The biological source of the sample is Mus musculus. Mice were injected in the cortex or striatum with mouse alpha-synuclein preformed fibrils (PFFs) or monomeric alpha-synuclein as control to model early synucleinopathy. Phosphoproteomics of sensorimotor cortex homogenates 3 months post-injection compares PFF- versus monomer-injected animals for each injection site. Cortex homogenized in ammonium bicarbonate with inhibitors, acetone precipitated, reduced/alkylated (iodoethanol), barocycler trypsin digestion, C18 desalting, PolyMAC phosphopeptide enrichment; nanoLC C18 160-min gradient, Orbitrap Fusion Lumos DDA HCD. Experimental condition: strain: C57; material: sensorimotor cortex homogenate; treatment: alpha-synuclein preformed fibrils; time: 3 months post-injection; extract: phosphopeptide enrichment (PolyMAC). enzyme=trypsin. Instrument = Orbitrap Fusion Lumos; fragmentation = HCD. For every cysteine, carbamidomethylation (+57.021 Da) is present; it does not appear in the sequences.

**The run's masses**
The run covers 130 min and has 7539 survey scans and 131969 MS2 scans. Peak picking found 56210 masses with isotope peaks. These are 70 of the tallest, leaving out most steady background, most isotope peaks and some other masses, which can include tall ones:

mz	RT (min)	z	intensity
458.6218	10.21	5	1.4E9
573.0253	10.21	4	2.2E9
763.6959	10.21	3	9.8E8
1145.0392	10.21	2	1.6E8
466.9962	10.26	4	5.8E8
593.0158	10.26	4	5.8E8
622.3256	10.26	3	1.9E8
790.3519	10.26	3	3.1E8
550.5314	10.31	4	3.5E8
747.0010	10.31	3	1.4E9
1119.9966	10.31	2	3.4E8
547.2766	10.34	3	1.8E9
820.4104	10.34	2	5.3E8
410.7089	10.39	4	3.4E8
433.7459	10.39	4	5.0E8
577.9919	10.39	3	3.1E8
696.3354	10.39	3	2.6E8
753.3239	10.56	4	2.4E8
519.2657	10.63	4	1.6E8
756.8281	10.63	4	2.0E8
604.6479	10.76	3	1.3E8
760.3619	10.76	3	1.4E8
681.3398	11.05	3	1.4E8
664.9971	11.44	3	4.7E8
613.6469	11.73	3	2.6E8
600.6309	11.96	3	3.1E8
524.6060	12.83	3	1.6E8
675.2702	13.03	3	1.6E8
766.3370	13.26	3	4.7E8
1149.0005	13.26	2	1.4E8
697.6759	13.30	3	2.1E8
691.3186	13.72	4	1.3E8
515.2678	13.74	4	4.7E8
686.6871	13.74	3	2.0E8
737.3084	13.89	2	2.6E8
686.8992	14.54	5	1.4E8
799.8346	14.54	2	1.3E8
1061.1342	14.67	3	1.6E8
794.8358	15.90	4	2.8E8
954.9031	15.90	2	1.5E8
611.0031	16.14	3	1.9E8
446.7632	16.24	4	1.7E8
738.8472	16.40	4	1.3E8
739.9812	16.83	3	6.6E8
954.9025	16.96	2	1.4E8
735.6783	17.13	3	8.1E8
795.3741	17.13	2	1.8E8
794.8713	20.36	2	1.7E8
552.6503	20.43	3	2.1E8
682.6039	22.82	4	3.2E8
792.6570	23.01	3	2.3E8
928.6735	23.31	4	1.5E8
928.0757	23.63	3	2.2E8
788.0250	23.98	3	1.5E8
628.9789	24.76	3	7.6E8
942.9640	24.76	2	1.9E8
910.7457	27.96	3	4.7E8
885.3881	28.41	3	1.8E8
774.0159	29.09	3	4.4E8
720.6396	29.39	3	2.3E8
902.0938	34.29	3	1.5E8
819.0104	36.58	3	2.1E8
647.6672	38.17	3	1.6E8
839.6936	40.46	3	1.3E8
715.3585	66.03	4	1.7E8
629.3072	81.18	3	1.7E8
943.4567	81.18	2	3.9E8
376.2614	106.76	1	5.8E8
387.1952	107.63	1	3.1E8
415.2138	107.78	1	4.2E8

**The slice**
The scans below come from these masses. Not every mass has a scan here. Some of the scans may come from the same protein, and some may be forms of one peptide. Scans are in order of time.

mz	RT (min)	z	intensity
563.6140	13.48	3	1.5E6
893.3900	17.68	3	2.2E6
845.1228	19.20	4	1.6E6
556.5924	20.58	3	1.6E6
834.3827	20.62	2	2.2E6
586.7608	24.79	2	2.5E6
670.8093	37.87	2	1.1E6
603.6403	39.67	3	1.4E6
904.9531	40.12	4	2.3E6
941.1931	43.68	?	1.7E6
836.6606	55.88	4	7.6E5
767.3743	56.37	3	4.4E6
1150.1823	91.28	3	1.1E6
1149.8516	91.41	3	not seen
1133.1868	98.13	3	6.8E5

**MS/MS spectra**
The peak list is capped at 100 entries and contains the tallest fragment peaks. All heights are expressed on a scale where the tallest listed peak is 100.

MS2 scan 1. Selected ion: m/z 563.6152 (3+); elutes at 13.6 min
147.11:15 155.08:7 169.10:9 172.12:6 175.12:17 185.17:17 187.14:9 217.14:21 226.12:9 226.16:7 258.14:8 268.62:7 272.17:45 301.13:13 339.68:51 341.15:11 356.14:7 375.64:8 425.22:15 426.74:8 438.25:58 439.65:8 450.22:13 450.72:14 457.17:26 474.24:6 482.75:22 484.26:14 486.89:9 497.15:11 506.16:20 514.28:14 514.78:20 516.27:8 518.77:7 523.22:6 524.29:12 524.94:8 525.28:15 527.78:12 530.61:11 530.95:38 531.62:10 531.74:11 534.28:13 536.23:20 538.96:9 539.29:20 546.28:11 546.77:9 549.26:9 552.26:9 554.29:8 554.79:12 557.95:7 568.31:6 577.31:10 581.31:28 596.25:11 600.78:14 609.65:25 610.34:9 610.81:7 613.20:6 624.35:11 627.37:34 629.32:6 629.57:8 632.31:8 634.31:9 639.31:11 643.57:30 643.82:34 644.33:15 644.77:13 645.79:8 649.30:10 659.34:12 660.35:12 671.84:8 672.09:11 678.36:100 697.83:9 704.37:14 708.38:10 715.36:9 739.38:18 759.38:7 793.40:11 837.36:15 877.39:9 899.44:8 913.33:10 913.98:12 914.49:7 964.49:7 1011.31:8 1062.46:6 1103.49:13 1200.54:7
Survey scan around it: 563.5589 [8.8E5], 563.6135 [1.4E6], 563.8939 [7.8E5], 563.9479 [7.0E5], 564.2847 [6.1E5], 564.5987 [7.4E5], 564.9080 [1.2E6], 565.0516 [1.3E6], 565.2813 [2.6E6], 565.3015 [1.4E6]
Putative IDs:
1. KAKPAMPQDSVPS(ph)PR, 0.99
Protein: ATP-citrate synthase (Acly, Q3V117)
Interpreted peaks:
  175.12 y1
  272.17 y2
  536.23 y4
  268.62 y4(2+)
  837.36 y7
  1062.46 y9
  531.74 y9(2+)
  627.37 b6
  426.74 b8(2+)
  484.26 b9(2+)
  527.78 b10(2+)
  577.31 b11(2+)
  438.25 y4-H3PO4
  624.35 y6-H3PO4
  739.38 y7-H3PO4
  964.49 y9-H3PO4
  482.75 y9-H3PO4(2+)
  523.22 y9-NH3(2+)
  632.31 y12-H3PO4(2+)
  610.34 b6-NH3
  518.77 b10-H2O(2+)
  568.31 b11-H2O(2+)
  660.35 b13-H3PO4(2+)
  530.95 prec-H3PO4(3+)
  341.15 int. PQD

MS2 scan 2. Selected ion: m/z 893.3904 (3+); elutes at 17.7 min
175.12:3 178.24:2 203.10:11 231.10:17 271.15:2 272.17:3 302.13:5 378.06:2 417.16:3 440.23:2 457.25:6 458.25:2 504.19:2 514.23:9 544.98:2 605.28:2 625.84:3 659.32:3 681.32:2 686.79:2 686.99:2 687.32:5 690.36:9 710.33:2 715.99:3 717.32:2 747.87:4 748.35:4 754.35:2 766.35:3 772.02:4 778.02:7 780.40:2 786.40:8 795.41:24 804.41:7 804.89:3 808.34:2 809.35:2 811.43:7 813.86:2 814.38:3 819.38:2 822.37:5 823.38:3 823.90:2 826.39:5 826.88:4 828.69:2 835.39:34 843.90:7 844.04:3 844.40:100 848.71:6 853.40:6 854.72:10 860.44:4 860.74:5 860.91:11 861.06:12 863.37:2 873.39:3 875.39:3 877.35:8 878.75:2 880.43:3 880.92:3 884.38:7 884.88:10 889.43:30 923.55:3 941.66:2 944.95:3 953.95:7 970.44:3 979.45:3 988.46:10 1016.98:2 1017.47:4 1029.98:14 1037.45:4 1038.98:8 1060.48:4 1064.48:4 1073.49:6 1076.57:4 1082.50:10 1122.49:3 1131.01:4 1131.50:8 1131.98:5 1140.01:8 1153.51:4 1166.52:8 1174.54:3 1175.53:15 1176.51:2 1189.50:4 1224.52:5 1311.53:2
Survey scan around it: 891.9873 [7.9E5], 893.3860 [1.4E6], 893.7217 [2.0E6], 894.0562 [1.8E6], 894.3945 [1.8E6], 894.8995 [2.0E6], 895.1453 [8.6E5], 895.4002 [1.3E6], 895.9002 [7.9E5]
Putative IDs:
1. TEADSTS(ph)EGPEDEAQRGQSTHLPR, 0.99
Protein: Inverted formin-2 (Inf2, Q0GNC1)
Interpreted peaks:
  175.12 y1
  272.17 y2
  625.84 y11(2+)
  690.36 y12(2+)
  747.87 y13(2+)
  860.91 y15(2+)
  889.43 y16(2+)
  953.95 y17(2+)
  1037.45 y18(2+)
  1131.50 y20(2+)
  1224.52 y22(2+)
  231.10 b2
  302.13 b3
  417.16 b4
  504.19 b5
  880.43 y16-H2O(2+)
  880.92 y16-NH3(2+)
  944.95 y17-H2O(2+)
  988.46 y18-H3PO4(2+)
  1038.98 y19-H3PO4(2+)
  1082.50 y20-H3PO4(2+)
  1122.49 y20-H2O(2+)
  1140.01 y21-H3PO4(2+)
  1175.53 y22-H3PO4(2+)
  203.10 a2

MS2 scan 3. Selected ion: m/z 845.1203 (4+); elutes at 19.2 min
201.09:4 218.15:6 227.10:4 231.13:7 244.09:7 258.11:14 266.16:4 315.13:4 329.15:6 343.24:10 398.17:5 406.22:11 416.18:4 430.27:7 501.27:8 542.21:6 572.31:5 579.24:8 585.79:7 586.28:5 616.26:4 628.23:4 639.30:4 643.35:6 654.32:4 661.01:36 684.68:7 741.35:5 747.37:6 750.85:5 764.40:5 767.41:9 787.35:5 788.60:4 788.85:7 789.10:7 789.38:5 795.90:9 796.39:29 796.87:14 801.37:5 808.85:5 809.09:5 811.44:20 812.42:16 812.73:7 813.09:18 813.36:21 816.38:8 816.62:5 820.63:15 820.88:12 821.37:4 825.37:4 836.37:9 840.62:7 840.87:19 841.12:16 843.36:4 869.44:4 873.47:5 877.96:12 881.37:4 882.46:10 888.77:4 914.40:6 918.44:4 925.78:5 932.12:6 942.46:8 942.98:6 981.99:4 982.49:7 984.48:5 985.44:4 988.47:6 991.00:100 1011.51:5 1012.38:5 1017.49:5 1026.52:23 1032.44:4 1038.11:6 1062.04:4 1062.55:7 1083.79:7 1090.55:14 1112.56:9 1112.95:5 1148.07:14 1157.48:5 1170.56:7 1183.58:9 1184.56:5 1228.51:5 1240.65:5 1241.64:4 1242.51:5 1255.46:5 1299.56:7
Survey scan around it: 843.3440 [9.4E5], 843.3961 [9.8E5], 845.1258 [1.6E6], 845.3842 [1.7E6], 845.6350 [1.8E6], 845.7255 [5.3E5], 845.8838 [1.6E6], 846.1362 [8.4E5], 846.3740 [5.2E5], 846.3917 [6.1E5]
Putative IDs:
1. KHSSDVLKEESEDDQNHS(ph)DEDNTEVSPVK, 0.55
2. KHSSDVLKEES(ph)EDDQNHSDEDNTEVSPVK, 0.25
Positional isomers that this scan does not fully resolve.
Protein: Ras-specific guanine nucleotide-releasing factor 1 (Rasgrf1, P27671), if the peptide is right
Interpreted peaks (top candidate):
  343.24 y3
  430.27 y4
  873.47 y8
  1112.95 y19(2+)
  1038.11 y27(3+)
  1083.79 y28(3+)
  813.09 y28(4+)
  266.16 b2
  654.32 b6
  767.41 b7
  881.37 y15-NH3(2+)
  820.63 prec-H3PO4(4+)
  840.62 prec-H2O(4+)
  840.87 prec-NH3(4+)
  820.88 prec-H3PO4(4+) isotope
  841.12 prec-NH3(4+) isotope

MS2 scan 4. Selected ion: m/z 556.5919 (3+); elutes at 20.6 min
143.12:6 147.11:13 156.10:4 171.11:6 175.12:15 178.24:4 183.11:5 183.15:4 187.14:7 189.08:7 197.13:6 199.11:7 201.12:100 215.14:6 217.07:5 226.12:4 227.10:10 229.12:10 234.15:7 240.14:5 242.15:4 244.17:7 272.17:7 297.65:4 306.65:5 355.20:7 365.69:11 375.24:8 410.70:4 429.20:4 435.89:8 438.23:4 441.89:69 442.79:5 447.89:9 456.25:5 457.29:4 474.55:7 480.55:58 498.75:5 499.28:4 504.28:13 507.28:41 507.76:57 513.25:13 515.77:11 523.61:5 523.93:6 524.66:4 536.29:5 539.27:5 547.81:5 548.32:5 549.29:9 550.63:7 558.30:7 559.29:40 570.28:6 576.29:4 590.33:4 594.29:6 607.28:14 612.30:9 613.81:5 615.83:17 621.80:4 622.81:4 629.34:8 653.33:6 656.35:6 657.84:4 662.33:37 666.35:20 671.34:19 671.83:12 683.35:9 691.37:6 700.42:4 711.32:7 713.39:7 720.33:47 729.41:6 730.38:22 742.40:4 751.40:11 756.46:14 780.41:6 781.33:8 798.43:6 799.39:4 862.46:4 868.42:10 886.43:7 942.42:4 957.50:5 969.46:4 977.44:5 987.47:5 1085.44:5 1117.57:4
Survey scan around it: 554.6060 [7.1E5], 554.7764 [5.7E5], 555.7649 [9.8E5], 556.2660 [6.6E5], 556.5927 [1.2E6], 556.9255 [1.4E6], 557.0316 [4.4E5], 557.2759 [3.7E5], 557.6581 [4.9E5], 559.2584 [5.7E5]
Putative IDs:
1. DIPEKTSS(ph)PEESIR, 0.85
2. DIPEKTS(ph)SPEESIR, 0.10
Positional isomers that this scan does not fully resolve.
Protein: Talin-2 (Tln2, Q71LX4)
Interpreted peaks (top candidate):
  175.12 y1
  375.24 y3
  504.28 y4
  730.38 y6
  365.69 y6(2+)
  1085.44 y9
  607.28 y10(2+)
  720.33 y12(2+)
  480.55 y12(3+)
  229.12 b2
  799.39 y7-H3PO4
  886.43 y8-H3PO4
  987.47 y9-H3PO4
  558.30 y10-H3PO4(2+)
  622.81 y11-H3PO4(2+)
  671.34 y12-H3PO4(2+)
  711.32 y12-H2O(2+)
  666.35 b6-H2O
  201.12 a2
  523.93 prec-H3PO4(3+)
  355.20 int. PEK

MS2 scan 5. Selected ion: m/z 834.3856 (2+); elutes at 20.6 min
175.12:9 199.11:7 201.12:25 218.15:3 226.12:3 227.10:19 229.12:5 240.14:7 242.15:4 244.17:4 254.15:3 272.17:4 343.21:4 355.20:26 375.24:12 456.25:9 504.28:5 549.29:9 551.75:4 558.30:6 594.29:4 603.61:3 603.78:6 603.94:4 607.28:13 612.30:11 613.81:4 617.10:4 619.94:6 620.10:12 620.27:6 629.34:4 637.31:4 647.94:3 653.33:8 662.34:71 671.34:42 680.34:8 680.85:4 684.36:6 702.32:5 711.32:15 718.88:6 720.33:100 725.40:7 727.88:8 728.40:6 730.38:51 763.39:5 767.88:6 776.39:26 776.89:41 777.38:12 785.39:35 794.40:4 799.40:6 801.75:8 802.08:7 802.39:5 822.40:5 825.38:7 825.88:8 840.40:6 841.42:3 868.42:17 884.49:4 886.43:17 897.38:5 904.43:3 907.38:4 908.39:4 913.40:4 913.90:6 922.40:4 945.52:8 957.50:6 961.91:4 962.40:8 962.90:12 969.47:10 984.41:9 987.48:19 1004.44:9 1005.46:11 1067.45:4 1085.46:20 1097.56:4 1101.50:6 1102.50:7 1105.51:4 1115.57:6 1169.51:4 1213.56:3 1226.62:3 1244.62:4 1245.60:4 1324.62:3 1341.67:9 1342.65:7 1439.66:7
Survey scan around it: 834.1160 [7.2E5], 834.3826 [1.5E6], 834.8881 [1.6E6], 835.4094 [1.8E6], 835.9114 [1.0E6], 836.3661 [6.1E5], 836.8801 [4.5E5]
The same neutral mass as scan 4, at another charge and at about the same time. The peaks in common include that scan's b2, y1, y3, y4, y6, y9, y10(2+) and y12(2+).
Putative IDs:
1. DIPEKTSS(ph)PEESIR, 0.98
Protein: Talin-2 (Tln2, Q71LX4)
Interpreted peaks:
  175.12 y1
  375.24 y3
  504.28 y4
  730.38 y6
  897.38 y7
  984.41 y8
  1085.46 y9
  1213.56 y10
  607.28 y10(2+)
  1439.66 y12
  720.33 y12(2+)
  229.12 b2
  684.36 b6
  799.40 y7-H3PO4
  886.43 y8-H3PO4
  987.48 y9-H3PO4
  1067.45 y9-H2O
  1115.57 y10-H3PO4
  558.30 y10-H3PO4(2+)
  1244.62 y11-H3PO4
  1341.67 y12-H3PO4
  671.34 y12-H3PO4(2+)
  711.32 y12-H2O(2+)
  727.88 y13-H3PO4(2+)
  201.12 a2
  785.39 prec-H3PO4(2+)
  825.38 prec-H2O(2+)
  825.88 prec-NH3(2+)
  199.11 int. PE-CO
  227.10 int. PE
  355.20 int. PEK
  456.25 int. PEKT

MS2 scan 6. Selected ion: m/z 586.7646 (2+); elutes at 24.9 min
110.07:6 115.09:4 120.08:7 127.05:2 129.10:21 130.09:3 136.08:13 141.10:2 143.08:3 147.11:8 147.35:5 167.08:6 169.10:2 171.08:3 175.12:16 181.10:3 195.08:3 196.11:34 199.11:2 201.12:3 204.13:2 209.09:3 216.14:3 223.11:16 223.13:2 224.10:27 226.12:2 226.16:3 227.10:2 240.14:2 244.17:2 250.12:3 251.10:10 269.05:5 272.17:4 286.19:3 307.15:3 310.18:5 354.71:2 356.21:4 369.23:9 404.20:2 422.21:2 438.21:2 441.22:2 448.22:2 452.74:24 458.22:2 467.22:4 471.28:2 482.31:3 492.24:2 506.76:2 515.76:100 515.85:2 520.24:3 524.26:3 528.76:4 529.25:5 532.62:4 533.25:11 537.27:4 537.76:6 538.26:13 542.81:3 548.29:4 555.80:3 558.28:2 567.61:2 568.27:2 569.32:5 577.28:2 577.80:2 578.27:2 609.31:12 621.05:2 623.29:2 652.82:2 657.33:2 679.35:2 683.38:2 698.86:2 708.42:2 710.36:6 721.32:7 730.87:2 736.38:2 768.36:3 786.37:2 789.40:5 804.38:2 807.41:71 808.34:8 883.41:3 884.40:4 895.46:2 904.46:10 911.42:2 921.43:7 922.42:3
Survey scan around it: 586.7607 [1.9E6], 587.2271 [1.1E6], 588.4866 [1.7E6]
Putative IDs:
1. TS(ph)PPTPAMYK, 0.75
2. T(ph)SPPTPAMYK, 0.10
Positional isomers that this scan does not fully resolve.
Protein: Palmitoyltransferase ZDHHC8 (Zdhhc8, Q5Y5T5)
Interpreted peaks (top candidate):
  147.11 y1
  310.18 y2
  441.22 y3
  609.31 y5
  710.36 y6
  807.41 y7
  904.46 y8
  452.74 y8(2+)
  269.05 b2
  129.10 y1-H2O
  130.09 y1-NH3
  789.40 y7-H2O
  171.08 b2-H3PO4
  136.08 immonium Y

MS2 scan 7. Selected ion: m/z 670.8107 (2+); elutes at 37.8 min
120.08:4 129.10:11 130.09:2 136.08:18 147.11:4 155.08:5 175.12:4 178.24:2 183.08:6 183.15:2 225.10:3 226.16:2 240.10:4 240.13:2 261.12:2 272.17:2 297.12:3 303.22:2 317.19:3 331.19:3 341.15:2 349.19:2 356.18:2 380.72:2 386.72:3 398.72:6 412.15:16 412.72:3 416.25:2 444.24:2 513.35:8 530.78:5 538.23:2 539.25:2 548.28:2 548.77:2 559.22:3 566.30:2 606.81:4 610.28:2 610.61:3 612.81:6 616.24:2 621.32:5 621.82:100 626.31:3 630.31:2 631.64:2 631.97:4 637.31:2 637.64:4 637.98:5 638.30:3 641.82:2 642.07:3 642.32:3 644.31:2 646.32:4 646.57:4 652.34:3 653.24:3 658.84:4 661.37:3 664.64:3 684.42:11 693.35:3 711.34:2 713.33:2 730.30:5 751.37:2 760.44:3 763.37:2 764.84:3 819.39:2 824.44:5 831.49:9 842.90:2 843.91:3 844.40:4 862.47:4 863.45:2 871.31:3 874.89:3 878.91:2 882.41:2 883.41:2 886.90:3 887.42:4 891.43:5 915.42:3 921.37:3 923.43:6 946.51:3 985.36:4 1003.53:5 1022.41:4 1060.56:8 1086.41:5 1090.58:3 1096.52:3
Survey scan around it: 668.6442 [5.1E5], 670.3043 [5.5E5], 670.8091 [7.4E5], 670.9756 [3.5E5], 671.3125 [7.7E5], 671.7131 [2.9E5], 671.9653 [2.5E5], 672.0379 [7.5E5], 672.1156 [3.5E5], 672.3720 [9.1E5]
Putative IDs:
1. (ac)-S(ph)AGGDFGNPLRK, 0.99
Protein: Ras-related protein Rab-6A (Rab6a, P35279) (or a close relative)
Interpreted peaks:
  147.11 y1
  303.22 y2
  513.35 y4
  684.42 y6
  831.49 y7
  416.25 y7(2+)
  946.51 y8
  1003.53 y9
  1060.56 y10
  530.78 y10(2+)
  566.30 y11(2+)
  129.10 y1-H2O
  130.09 y1-NH3
  183.08 b2-H3PO4
  240.10 b3-H3PO4
  297.12 b4-H3PO4
  412.15 b5-H3PO4
  559.22 b6-H3PO4
  616.24 b7-H3PO4
  1096.52 b11-H3PO4
  548.77 b11-H3PO4(2+)
  621.82 prec-H3PO4(2+)
  120.08 immonium F

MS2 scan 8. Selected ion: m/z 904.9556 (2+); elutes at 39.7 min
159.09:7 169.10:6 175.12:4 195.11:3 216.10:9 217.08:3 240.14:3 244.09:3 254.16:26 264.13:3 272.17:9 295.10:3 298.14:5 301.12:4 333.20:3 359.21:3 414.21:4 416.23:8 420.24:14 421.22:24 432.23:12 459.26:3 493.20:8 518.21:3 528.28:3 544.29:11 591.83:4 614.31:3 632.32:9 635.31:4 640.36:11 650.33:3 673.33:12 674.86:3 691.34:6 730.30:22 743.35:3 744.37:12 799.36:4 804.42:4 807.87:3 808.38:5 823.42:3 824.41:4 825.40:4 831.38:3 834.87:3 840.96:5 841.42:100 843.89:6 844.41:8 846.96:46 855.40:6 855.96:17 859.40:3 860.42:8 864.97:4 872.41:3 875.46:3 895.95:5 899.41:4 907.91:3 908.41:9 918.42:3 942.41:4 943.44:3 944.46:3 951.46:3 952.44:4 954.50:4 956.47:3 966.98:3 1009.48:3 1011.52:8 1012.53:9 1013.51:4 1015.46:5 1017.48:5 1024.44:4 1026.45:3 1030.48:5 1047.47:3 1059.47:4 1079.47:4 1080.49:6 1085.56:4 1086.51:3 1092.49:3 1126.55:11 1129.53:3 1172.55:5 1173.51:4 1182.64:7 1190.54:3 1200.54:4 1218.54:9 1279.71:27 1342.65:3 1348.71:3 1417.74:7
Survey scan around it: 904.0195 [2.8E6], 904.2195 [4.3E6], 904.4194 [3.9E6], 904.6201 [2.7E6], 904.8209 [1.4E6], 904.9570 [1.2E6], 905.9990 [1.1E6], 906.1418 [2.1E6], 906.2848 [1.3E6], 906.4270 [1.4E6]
Putative IDs:
1. KFSS(ph)PPPLAIGTSSPSR, 0.95
Protein: Ras-specific guanine nucleotide-releasing factor 1 (Rasgrf1, P27671)
Interpreted peaks:
  175.12 y1
  359.21 y3
  691.34 y7
  875.46 y9
  591.83 y12(2+)
  1279.71 y13
  640.36 y13(2+)
  673.33 y7-H2O
  1348.71 y14-H3PO4
  674.86 y14-H3PO4(2+)
  432.23 b4-H3PO4
  855.96 prec-H3PO4(2+)
  895.95 prec-H2O(2+)

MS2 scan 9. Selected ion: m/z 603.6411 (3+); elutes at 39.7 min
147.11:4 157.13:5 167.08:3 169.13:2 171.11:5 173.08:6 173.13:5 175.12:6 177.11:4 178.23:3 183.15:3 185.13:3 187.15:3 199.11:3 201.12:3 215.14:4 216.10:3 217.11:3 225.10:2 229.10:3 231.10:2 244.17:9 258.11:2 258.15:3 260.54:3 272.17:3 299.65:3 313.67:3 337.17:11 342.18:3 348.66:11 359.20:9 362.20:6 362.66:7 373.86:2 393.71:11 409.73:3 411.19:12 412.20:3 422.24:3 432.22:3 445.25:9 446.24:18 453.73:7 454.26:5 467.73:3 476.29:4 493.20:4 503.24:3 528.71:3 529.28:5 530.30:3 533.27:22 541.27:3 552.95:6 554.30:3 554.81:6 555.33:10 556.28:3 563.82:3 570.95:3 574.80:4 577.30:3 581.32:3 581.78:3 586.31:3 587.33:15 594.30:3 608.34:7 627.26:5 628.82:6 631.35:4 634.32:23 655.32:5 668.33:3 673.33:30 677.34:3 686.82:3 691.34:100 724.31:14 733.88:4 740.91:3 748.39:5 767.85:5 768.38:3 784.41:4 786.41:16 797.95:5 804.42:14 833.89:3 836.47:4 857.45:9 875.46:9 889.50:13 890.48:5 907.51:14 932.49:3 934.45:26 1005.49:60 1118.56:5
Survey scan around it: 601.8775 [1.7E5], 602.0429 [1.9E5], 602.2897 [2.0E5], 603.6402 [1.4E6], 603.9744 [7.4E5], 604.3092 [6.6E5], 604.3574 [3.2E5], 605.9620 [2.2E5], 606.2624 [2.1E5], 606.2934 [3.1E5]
The same neutral mass as scan 8, at another charge and at about the same time. Recurring here: that scan's y1, y3, y7 and y9.
Putative IDs:
1. KFSS(ph)PPPLAIGTSSPSR, 0.75
2. KFS(ph)SPPPLAIGTSSPSR, 0.20
Positional isomers that this scan does not fully resolve.
Protein: Ras-specific guanine nucleotide-releasing factor 1 (Rasgrf1, P27671)
Interpreted peaks (top candidate):
  175.12 y1
  359.20 y3
  446.24 y4
  533.27 y5
  634.32 y6
  691.34 y7
  804.42 y8
  875.46 y9
  627.26 b5
  724.31 b6
  362.66 b6(2+)
  411.19 b7(2+)
  934.45 b8
  467.73 b8(2+)
  1005.49 b9
  503.24 b9(2+)
  1118.56 b10
  342.18 y3-NH3
  673.33 y7-H2O
  337.17 y7-H2O(2+)
  786.41 y8-H2O
  393.71 y8-H2O(2+)
  857.45 y9-H2O
  631.35 y13-H2O(2+)
  432.22 b4-H3PO4
  529.28 b5-H3PO4
  313.67 b6-H3PO4(2+)
  362.20 b7-H3PO4(2+)
  836.47 b8-H3PO4
  907.51 b9-H3PO4
  454.26 b9-H3PO4(2+)
  157.13 int. LA-CO
  171.11 int. IG
  185.13 int. LA
  476.29 int. PPPLA

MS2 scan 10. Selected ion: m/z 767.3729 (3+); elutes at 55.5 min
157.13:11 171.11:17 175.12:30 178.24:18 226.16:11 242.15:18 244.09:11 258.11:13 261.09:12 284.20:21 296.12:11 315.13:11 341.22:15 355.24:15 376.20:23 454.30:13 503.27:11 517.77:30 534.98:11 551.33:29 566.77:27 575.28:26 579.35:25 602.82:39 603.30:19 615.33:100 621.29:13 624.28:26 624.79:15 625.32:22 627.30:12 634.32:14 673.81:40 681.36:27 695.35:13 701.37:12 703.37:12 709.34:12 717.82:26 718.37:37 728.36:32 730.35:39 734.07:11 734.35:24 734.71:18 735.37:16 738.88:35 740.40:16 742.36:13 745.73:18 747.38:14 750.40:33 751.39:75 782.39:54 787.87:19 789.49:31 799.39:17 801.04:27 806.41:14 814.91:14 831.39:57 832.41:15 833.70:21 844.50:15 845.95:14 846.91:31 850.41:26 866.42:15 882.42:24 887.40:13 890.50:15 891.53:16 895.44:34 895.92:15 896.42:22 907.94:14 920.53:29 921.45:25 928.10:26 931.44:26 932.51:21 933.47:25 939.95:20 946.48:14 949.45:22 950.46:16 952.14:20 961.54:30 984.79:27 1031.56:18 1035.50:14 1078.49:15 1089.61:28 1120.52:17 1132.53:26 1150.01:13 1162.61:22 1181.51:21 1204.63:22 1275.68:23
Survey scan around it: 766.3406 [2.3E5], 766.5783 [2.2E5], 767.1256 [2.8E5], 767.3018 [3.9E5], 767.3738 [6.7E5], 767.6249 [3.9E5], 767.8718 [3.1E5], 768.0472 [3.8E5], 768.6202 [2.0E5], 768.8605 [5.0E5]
Putative IDs:
1. LGLAVIHGEAQCTELDMDDGR, 0.35
Protein: Phosphoribosyl pyrophosphate synthase-associated protein 1 (Prpsap1, Q9D0M1), if the peptide is right
Interpreted peaks:
  175.12 y1
  171.11 b2
  284.20 b3
  355.24 b4
  454.30 b5
  890.50 b9
  961.54 b10
  1089.61 b11
  625.32 b12(2+)

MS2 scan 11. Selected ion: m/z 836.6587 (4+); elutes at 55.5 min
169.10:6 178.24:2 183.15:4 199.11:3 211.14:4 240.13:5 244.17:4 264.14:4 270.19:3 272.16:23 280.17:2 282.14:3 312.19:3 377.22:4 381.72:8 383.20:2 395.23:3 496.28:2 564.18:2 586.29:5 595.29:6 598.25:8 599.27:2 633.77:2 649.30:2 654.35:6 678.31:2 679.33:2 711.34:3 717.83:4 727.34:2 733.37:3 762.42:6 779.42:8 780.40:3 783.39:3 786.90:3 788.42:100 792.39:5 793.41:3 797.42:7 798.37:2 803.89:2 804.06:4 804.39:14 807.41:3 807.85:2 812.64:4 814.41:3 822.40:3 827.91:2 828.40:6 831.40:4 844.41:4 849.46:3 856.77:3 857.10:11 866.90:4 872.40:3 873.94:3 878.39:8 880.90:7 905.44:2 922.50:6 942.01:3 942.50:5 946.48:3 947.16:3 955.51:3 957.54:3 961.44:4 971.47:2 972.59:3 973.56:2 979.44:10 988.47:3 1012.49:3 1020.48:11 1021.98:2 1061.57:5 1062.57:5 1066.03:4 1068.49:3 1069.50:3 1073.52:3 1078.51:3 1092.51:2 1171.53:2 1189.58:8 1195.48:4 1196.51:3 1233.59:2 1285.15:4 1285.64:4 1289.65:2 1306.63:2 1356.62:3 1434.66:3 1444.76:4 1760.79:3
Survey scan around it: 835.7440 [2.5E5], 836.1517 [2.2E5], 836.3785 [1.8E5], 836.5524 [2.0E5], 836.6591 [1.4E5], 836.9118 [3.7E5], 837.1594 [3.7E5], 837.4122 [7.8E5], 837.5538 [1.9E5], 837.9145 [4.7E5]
Putative IDs:
1. TPASSSETARPSNS(ph)PPLPPSLPLTGTAEEESR, 0.75
2. TPASSSETARPS(ph)NSPPLPPSLPLTGTAEEESR, 0.10
Positional isomers that this scan does not fully resolve.
Protein: Echinoderm microtubule-associated protein-like 4 (Eml4, Q3UMY5)
Interpreted peaks (top candidate):
  878.39 y8
  979.44 y9
  1092.51 y10
  1189.58 y11
  595.29 y11(2+)
  792.39 y15(2+)
  199.11 b2
  988.47 b10
  1760.79 b17
  880.90 b17(2+)
  1233.59 b24(2+)
  961.44 y9-H2O
  586.29 y11-H2O(2+)
  1285.64 y12-NH3
  783.39 y15-H2O(2+)
  1020.48 y19-H2O(2+)
  1068.49 b11-NH3
  678.31 b14-H3PO4(2+)
  872.40 b17-NH3(2+)
  1069.50 b21-NH3(2+)

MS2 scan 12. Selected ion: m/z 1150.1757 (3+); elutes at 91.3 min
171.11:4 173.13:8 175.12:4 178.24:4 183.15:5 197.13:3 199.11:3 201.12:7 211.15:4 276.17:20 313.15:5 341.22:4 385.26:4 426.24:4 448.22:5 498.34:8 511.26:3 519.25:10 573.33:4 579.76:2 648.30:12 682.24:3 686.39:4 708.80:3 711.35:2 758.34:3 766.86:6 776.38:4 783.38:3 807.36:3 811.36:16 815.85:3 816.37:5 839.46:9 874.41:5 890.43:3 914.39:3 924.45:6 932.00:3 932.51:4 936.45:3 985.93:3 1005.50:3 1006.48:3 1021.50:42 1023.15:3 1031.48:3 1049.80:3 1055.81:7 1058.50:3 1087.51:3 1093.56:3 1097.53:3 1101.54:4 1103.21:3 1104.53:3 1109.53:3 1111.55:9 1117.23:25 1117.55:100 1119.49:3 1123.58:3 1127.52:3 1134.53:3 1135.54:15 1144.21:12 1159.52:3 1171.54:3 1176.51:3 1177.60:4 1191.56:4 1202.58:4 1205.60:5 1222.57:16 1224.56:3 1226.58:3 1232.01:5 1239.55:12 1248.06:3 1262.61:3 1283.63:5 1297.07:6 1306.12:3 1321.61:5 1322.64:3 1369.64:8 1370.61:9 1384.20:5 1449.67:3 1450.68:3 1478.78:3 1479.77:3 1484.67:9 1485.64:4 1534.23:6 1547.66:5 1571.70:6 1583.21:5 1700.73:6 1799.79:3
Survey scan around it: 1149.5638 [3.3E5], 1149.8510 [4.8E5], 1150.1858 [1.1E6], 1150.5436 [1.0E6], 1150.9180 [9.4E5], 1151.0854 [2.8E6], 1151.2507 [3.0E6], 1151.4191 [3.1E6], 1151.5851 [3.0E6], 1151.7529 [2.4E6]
Putative IDs:
1. SLFGFSGSHSYS(ph)PITVESDFSNPLYEAGDTR with an M+1 precursor, 0.60
2. SLFGFS(ph)GSHSYSPITVESDFSNPLYEAGDTR with an M+1 precursor, 0.15
3. SLFGFSGSHS(ph)YSPITVESDFSNPLYEAGDTR with an M+1 precursor, 0.10
4. SLFGFSGS(ph)HSYSPITVESDFSNPLYEAGDTR with an M+1 precursor, 0.05
Positional isomers that this scan does not fully resolve.
Protein: Seizure 6-like protein 2 (Sez6l2, Q4V9Z5)
Interpreted peaks (top candidate):
  175.12 y1
  276.17 y2
  448.22 y4
  519.25 y5
  648.30 y6
  811.36 y7
  924.45 y8
  1021.50 y9
  511.26 y9(2+)
  1135.54 y10
  1222.57 y11
  1369.64 y12
  1484.67 y13
  1571.70 y14
  1700.73 y15
  1799.79 y16
  201.12 b2
  783.38 b8
  1547.66 b14
  1239.55 b12-H3PO4
  708.80 b13-H2O(2+)
  1449.67 b14-H3PO4
  815.85 b15-H2O(2+)
  173.13 a2
  1450.68 b14-H3PO4 isotope

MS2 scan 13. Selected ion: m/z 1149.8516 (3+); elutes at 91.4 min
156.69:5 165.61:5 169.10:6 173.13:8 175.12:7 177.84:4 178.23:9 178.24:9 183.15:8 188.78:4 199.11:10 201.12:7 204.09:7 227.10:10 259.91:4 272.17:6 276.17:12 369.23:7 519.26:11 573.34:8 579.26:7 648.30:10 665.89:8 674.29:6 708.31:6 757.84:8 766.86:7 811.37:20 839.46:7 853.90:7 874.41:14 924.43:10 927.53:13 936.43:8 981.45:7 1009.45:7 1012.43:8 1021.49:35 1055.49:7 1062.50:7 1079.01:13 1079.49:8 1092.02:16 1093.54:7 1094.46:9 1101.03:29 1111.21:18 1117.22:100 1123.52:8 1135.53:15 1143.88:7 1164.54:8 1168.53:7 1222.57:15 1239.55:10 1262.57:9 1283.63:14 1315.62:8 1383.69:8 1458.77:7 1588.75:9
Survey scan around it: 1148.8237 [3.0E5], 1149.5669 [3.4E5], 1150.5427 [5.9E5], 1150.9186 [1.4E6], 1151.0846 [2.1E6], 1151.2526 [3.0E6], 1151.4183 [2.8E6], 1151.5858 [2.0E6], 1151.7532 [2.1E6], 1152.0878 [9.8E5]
Putative IDs:
1. SLFGFSGSHSYS(ph)PITVESDFSNPLYEAGDTR, 0.40
2. SLFGFS(ph)GSHSYSPITVESDFSNPLYEAGDTR, 0.15
3. SLFGFSGSHS(ph)YSPITVESDFSNPLYEAGDTR, 0.10
4. SLFGFSGS(ph)HSYSPITVESDFSNPLYEAGDTR, 0.10
Positional isomers that this scan does not fully resolve.
Protein: Seizure 6-like protein 2 (Sez6l2, Q4V9Z5), if the peptide is right
Interpreted peaks (top candidate):
  175.12 y1
  276.17 y2
  519.26 y5
  648.30 y6
  811.37 y7
  924.43 y8
  1021.49 y9
  1135.53 y10
  1222.57 y11
  201.12 b2
  1239.55 b12-H3PO4
  173.13 a2

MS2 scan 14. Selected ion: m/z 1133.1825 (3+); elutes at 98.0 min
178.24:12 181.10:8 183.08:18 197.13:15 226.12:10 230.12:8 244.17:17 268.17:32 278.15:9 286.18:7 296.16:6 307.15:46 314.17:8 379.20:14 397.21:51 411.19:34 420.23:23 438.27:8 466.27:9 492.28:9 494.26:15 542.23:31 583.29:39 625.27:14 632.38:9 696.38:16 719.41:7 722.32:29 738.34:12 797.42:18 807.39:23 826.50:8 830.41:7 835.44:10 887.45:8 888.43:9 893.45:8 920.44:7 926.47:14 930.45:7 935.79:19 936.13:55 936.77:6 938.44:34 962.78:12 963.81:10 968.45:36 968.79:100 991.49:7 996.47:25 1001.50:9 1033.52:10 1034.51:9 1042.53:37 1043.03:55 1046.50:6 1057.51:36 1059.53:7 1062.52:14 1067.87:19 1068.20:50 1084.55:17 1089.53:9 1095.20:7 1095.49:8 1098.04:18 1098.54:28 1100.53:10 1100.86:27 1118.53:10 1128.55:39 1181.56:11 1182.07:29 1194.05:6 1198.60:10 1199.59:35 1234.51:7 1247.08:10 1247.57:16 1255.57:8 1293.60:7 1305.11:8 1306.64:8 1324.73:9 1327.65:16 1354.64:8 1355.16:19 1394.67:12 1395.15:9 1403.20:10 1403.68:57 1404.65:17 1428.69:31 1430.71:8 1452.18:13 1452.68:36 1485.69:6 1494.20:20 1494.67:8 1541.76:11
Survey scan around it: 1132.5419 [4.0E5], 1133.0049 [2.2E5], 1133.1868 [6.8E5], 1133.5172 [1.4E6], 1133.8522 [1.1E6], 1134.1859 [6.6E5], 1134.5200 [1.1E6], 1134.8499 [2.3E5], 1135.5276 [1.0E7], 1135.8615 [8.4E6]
Putative IDs:
1. (ac)-SALT(ph)PPTDMPT(ph)PTTDKITQAAMETIYLCK, 0.70
2. (ac)-S(ph)ALTPPTDMPT(ph)PTTDKITQAAMETIYLCK, 0.10
3. (ac)-SALT(ph)PPTDMPTPT(ph)TDKITQAAMETIYLCK, 0.10
Positional isomers that this scan does not fully resolve.
Protein: Protein RUFY3 (Rufy3, Q9D394)
Interpreted peaks (top candidate):
  307.15 y2
  420.23 y3
  583.29 y4
  696.38 y5
  797.42 y6
  926.47 y7
  1057.51 y8
  1128.55 y9
  1199.59 y10
  1327.65 y11
  1428.69 y12
  1541.76 y13
  835.44 y14(2+)
  1042.53 y18(2+)
  1181.56 y20(2+)
  1247.08 y21(2+)
  1452.18 y25(2+)
  314.17 b3
  1033.52 y18-H2O(2+)
  1395.15 y24-NH3(2+)
  1403.20 y25-H3PO4(2+)
  183.08 b2-H2O
  296.16 b3-H2O
  397.21 b4-H3PO4
  494.26 b5-H3PO4
  807.39 b8-H3PO4
  938.44 b9-H3PO4
  286.18 a3
  1100.53 prec-H3PO4(3+)
  411.19 int. PPTD
  542.23 int. PPTDM
  1043.03 y18(2+) isotope
  1100.86 prec-H3PO4(3+) isotope
  1182.07 y20(2+) isotope
  1247.57 y21(2+) isotope
  1452.68 y25(2+) isotope

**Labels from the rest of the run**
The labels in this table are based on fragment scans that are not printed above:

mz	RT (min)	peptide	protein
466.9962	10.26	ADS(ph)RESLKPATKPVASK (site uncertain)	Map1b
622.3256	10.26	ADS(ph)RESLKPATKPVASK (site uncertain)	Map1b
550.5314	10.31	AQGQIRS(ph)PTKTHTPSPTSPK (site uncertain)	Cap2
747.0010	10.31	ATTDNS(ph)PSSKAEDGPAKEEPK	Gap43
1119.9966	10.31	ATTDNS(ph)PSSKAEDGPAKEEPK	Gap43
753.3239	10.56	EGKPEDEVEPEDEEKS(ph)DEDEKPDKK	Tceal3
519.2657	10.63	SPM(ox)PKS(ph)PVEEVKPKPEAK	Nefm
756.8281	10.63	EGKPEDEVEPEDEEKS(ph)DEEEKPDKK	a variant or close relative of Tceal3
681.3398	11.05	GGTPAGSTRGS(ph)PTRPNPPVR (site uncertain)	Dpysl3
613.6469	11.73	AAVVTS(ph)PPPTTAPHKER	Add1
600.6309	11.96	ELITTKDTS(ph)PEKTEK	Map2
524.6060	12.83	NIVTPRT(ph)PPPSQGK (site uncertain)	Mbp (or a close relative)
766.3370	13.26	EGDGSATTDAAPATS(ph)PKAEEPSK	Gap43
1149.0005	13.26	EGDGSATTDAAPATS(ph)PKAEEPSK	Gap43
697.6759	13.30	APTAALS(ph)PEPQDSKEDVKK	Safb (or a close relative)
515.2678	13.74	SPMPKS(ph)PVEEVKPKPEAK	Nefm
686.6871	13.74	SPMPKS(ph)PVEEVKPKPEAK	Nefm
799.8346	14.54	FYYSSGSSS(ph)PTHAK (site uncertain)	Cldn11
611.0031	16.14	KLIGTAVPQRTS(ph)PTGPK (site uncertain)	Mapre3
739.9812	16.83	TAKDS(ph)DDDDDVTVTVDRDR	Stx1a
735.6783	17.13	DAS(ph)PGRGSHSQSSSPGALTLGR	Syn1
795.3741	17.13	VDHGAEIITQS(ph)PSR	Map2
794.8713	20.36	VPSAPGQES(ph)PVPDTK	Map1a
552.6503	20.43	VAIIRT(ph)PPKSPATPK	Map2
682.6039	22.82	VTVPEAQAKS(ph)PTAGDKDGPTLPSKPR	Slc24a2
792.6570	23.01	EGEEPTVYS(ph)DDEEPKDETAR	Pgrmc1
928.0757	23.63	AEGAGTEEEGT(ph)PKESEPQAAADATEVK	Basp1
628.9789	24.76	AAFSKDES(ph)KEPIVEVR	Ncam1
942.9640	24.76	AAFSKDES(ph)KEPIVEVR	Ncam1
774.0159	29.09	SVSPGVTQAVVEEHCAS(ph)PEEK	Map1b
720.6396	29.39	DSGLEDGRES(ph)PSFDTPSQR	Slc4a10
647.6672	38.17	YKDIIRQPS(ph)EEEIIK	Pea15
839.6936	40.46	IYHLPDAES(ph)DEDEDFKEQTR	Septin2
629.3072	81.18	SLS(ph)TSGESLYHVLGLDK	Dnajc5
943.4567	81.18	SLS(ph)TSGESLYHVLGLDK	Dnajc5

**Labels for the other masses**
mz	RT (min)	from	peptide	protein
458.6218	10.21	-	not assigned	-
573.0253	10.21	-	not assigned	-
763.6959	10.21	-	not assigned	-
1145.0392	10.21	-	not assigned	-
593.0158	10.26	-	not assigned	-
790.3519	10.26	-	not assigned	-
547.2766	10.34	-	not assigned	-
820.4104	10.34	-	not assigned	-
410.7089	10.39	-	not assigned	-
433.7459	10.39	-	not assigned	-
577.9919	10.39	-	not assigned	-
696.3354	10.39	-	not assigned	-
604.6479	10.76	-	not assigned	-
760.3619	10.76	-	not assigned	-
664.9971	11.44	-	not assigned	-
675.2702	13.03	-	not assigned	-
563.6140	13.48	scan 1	KAKPAMPQDSVPS(ph)PR	Acly
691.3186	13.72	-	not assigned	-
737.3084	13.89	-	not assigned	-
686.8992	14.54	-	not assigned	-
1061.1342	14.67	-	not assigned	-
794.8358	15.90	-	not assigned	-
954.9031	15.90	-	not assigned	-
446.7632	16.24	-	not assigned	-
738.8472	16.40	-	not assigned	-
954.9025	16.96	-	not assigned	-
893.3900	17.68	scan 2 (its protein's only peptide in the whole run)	TEADSTS(ph)EGPEDEAQRGQSTHLPR	Inf2 (rests on one peptide)
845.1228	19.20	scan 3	KHSSDVLKEESEDDQNHS(ph)DEDNTEVSPVK (uncertain)	Rasgrf1, if the peptide is right
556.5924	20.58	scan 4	DIPEKTSS(ph)PEESIR (site uncertain)	Tln2
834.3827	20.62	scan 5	DIPEKTSS(ph)PEESIR	Tln2
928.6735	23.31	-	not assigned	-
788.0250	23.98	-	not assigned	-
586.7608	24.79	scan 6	TS(ph)PPTPAMYK (site uncertain)	Zdhhc8
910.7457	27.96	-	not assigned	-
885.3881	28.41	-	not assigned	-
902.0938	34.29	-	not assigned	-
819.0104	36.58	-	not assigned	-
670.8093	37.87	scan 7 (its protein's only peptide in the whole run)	(ac)-S(ph)AGGDFGNPLRK	Rab6a (or a close relative) (rests on one peptide)
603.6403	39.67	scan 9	KFSS(ph)PPPLAIGTSSPSR (site uncertain)	Rasgrf1
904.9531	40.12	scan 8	KFSS(ph)PPPLAIGTSSPSR	Rasgrf1
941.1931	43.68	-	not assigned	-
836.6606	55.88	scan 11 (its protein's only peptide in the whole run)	TPASSSETARPSNS(ph)PPLPPSLPLTGTAEEESR (site uncertain)	Eml4 (rests on one peptide)
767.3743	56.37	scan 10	LGLAVIHGEAQCTELDMDDGR (only a guess)	Prpsap1, if the peptide is right
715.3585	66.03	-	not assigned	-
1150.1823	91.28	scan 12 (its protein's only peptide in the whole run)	SLFGFSGSHSYS(ph)PITVESDFSNPLYEAGDTR with an M+1 precursor (site uncertain)	Sez6l2 (rests on one peptide)
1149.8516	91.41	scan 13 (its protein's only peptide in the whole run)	SLFGFSGSHSYS(ph)PITVESDFSNPLYEAGDTR (only a guess)	Sez6l2, if the peptide is right (rests on one peptide)
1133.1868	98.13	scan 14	(ac)-SALT(ph)PPTDMPT(ph)PTTDKITQAAMETIYLCK (site uncertain)	Rufy3
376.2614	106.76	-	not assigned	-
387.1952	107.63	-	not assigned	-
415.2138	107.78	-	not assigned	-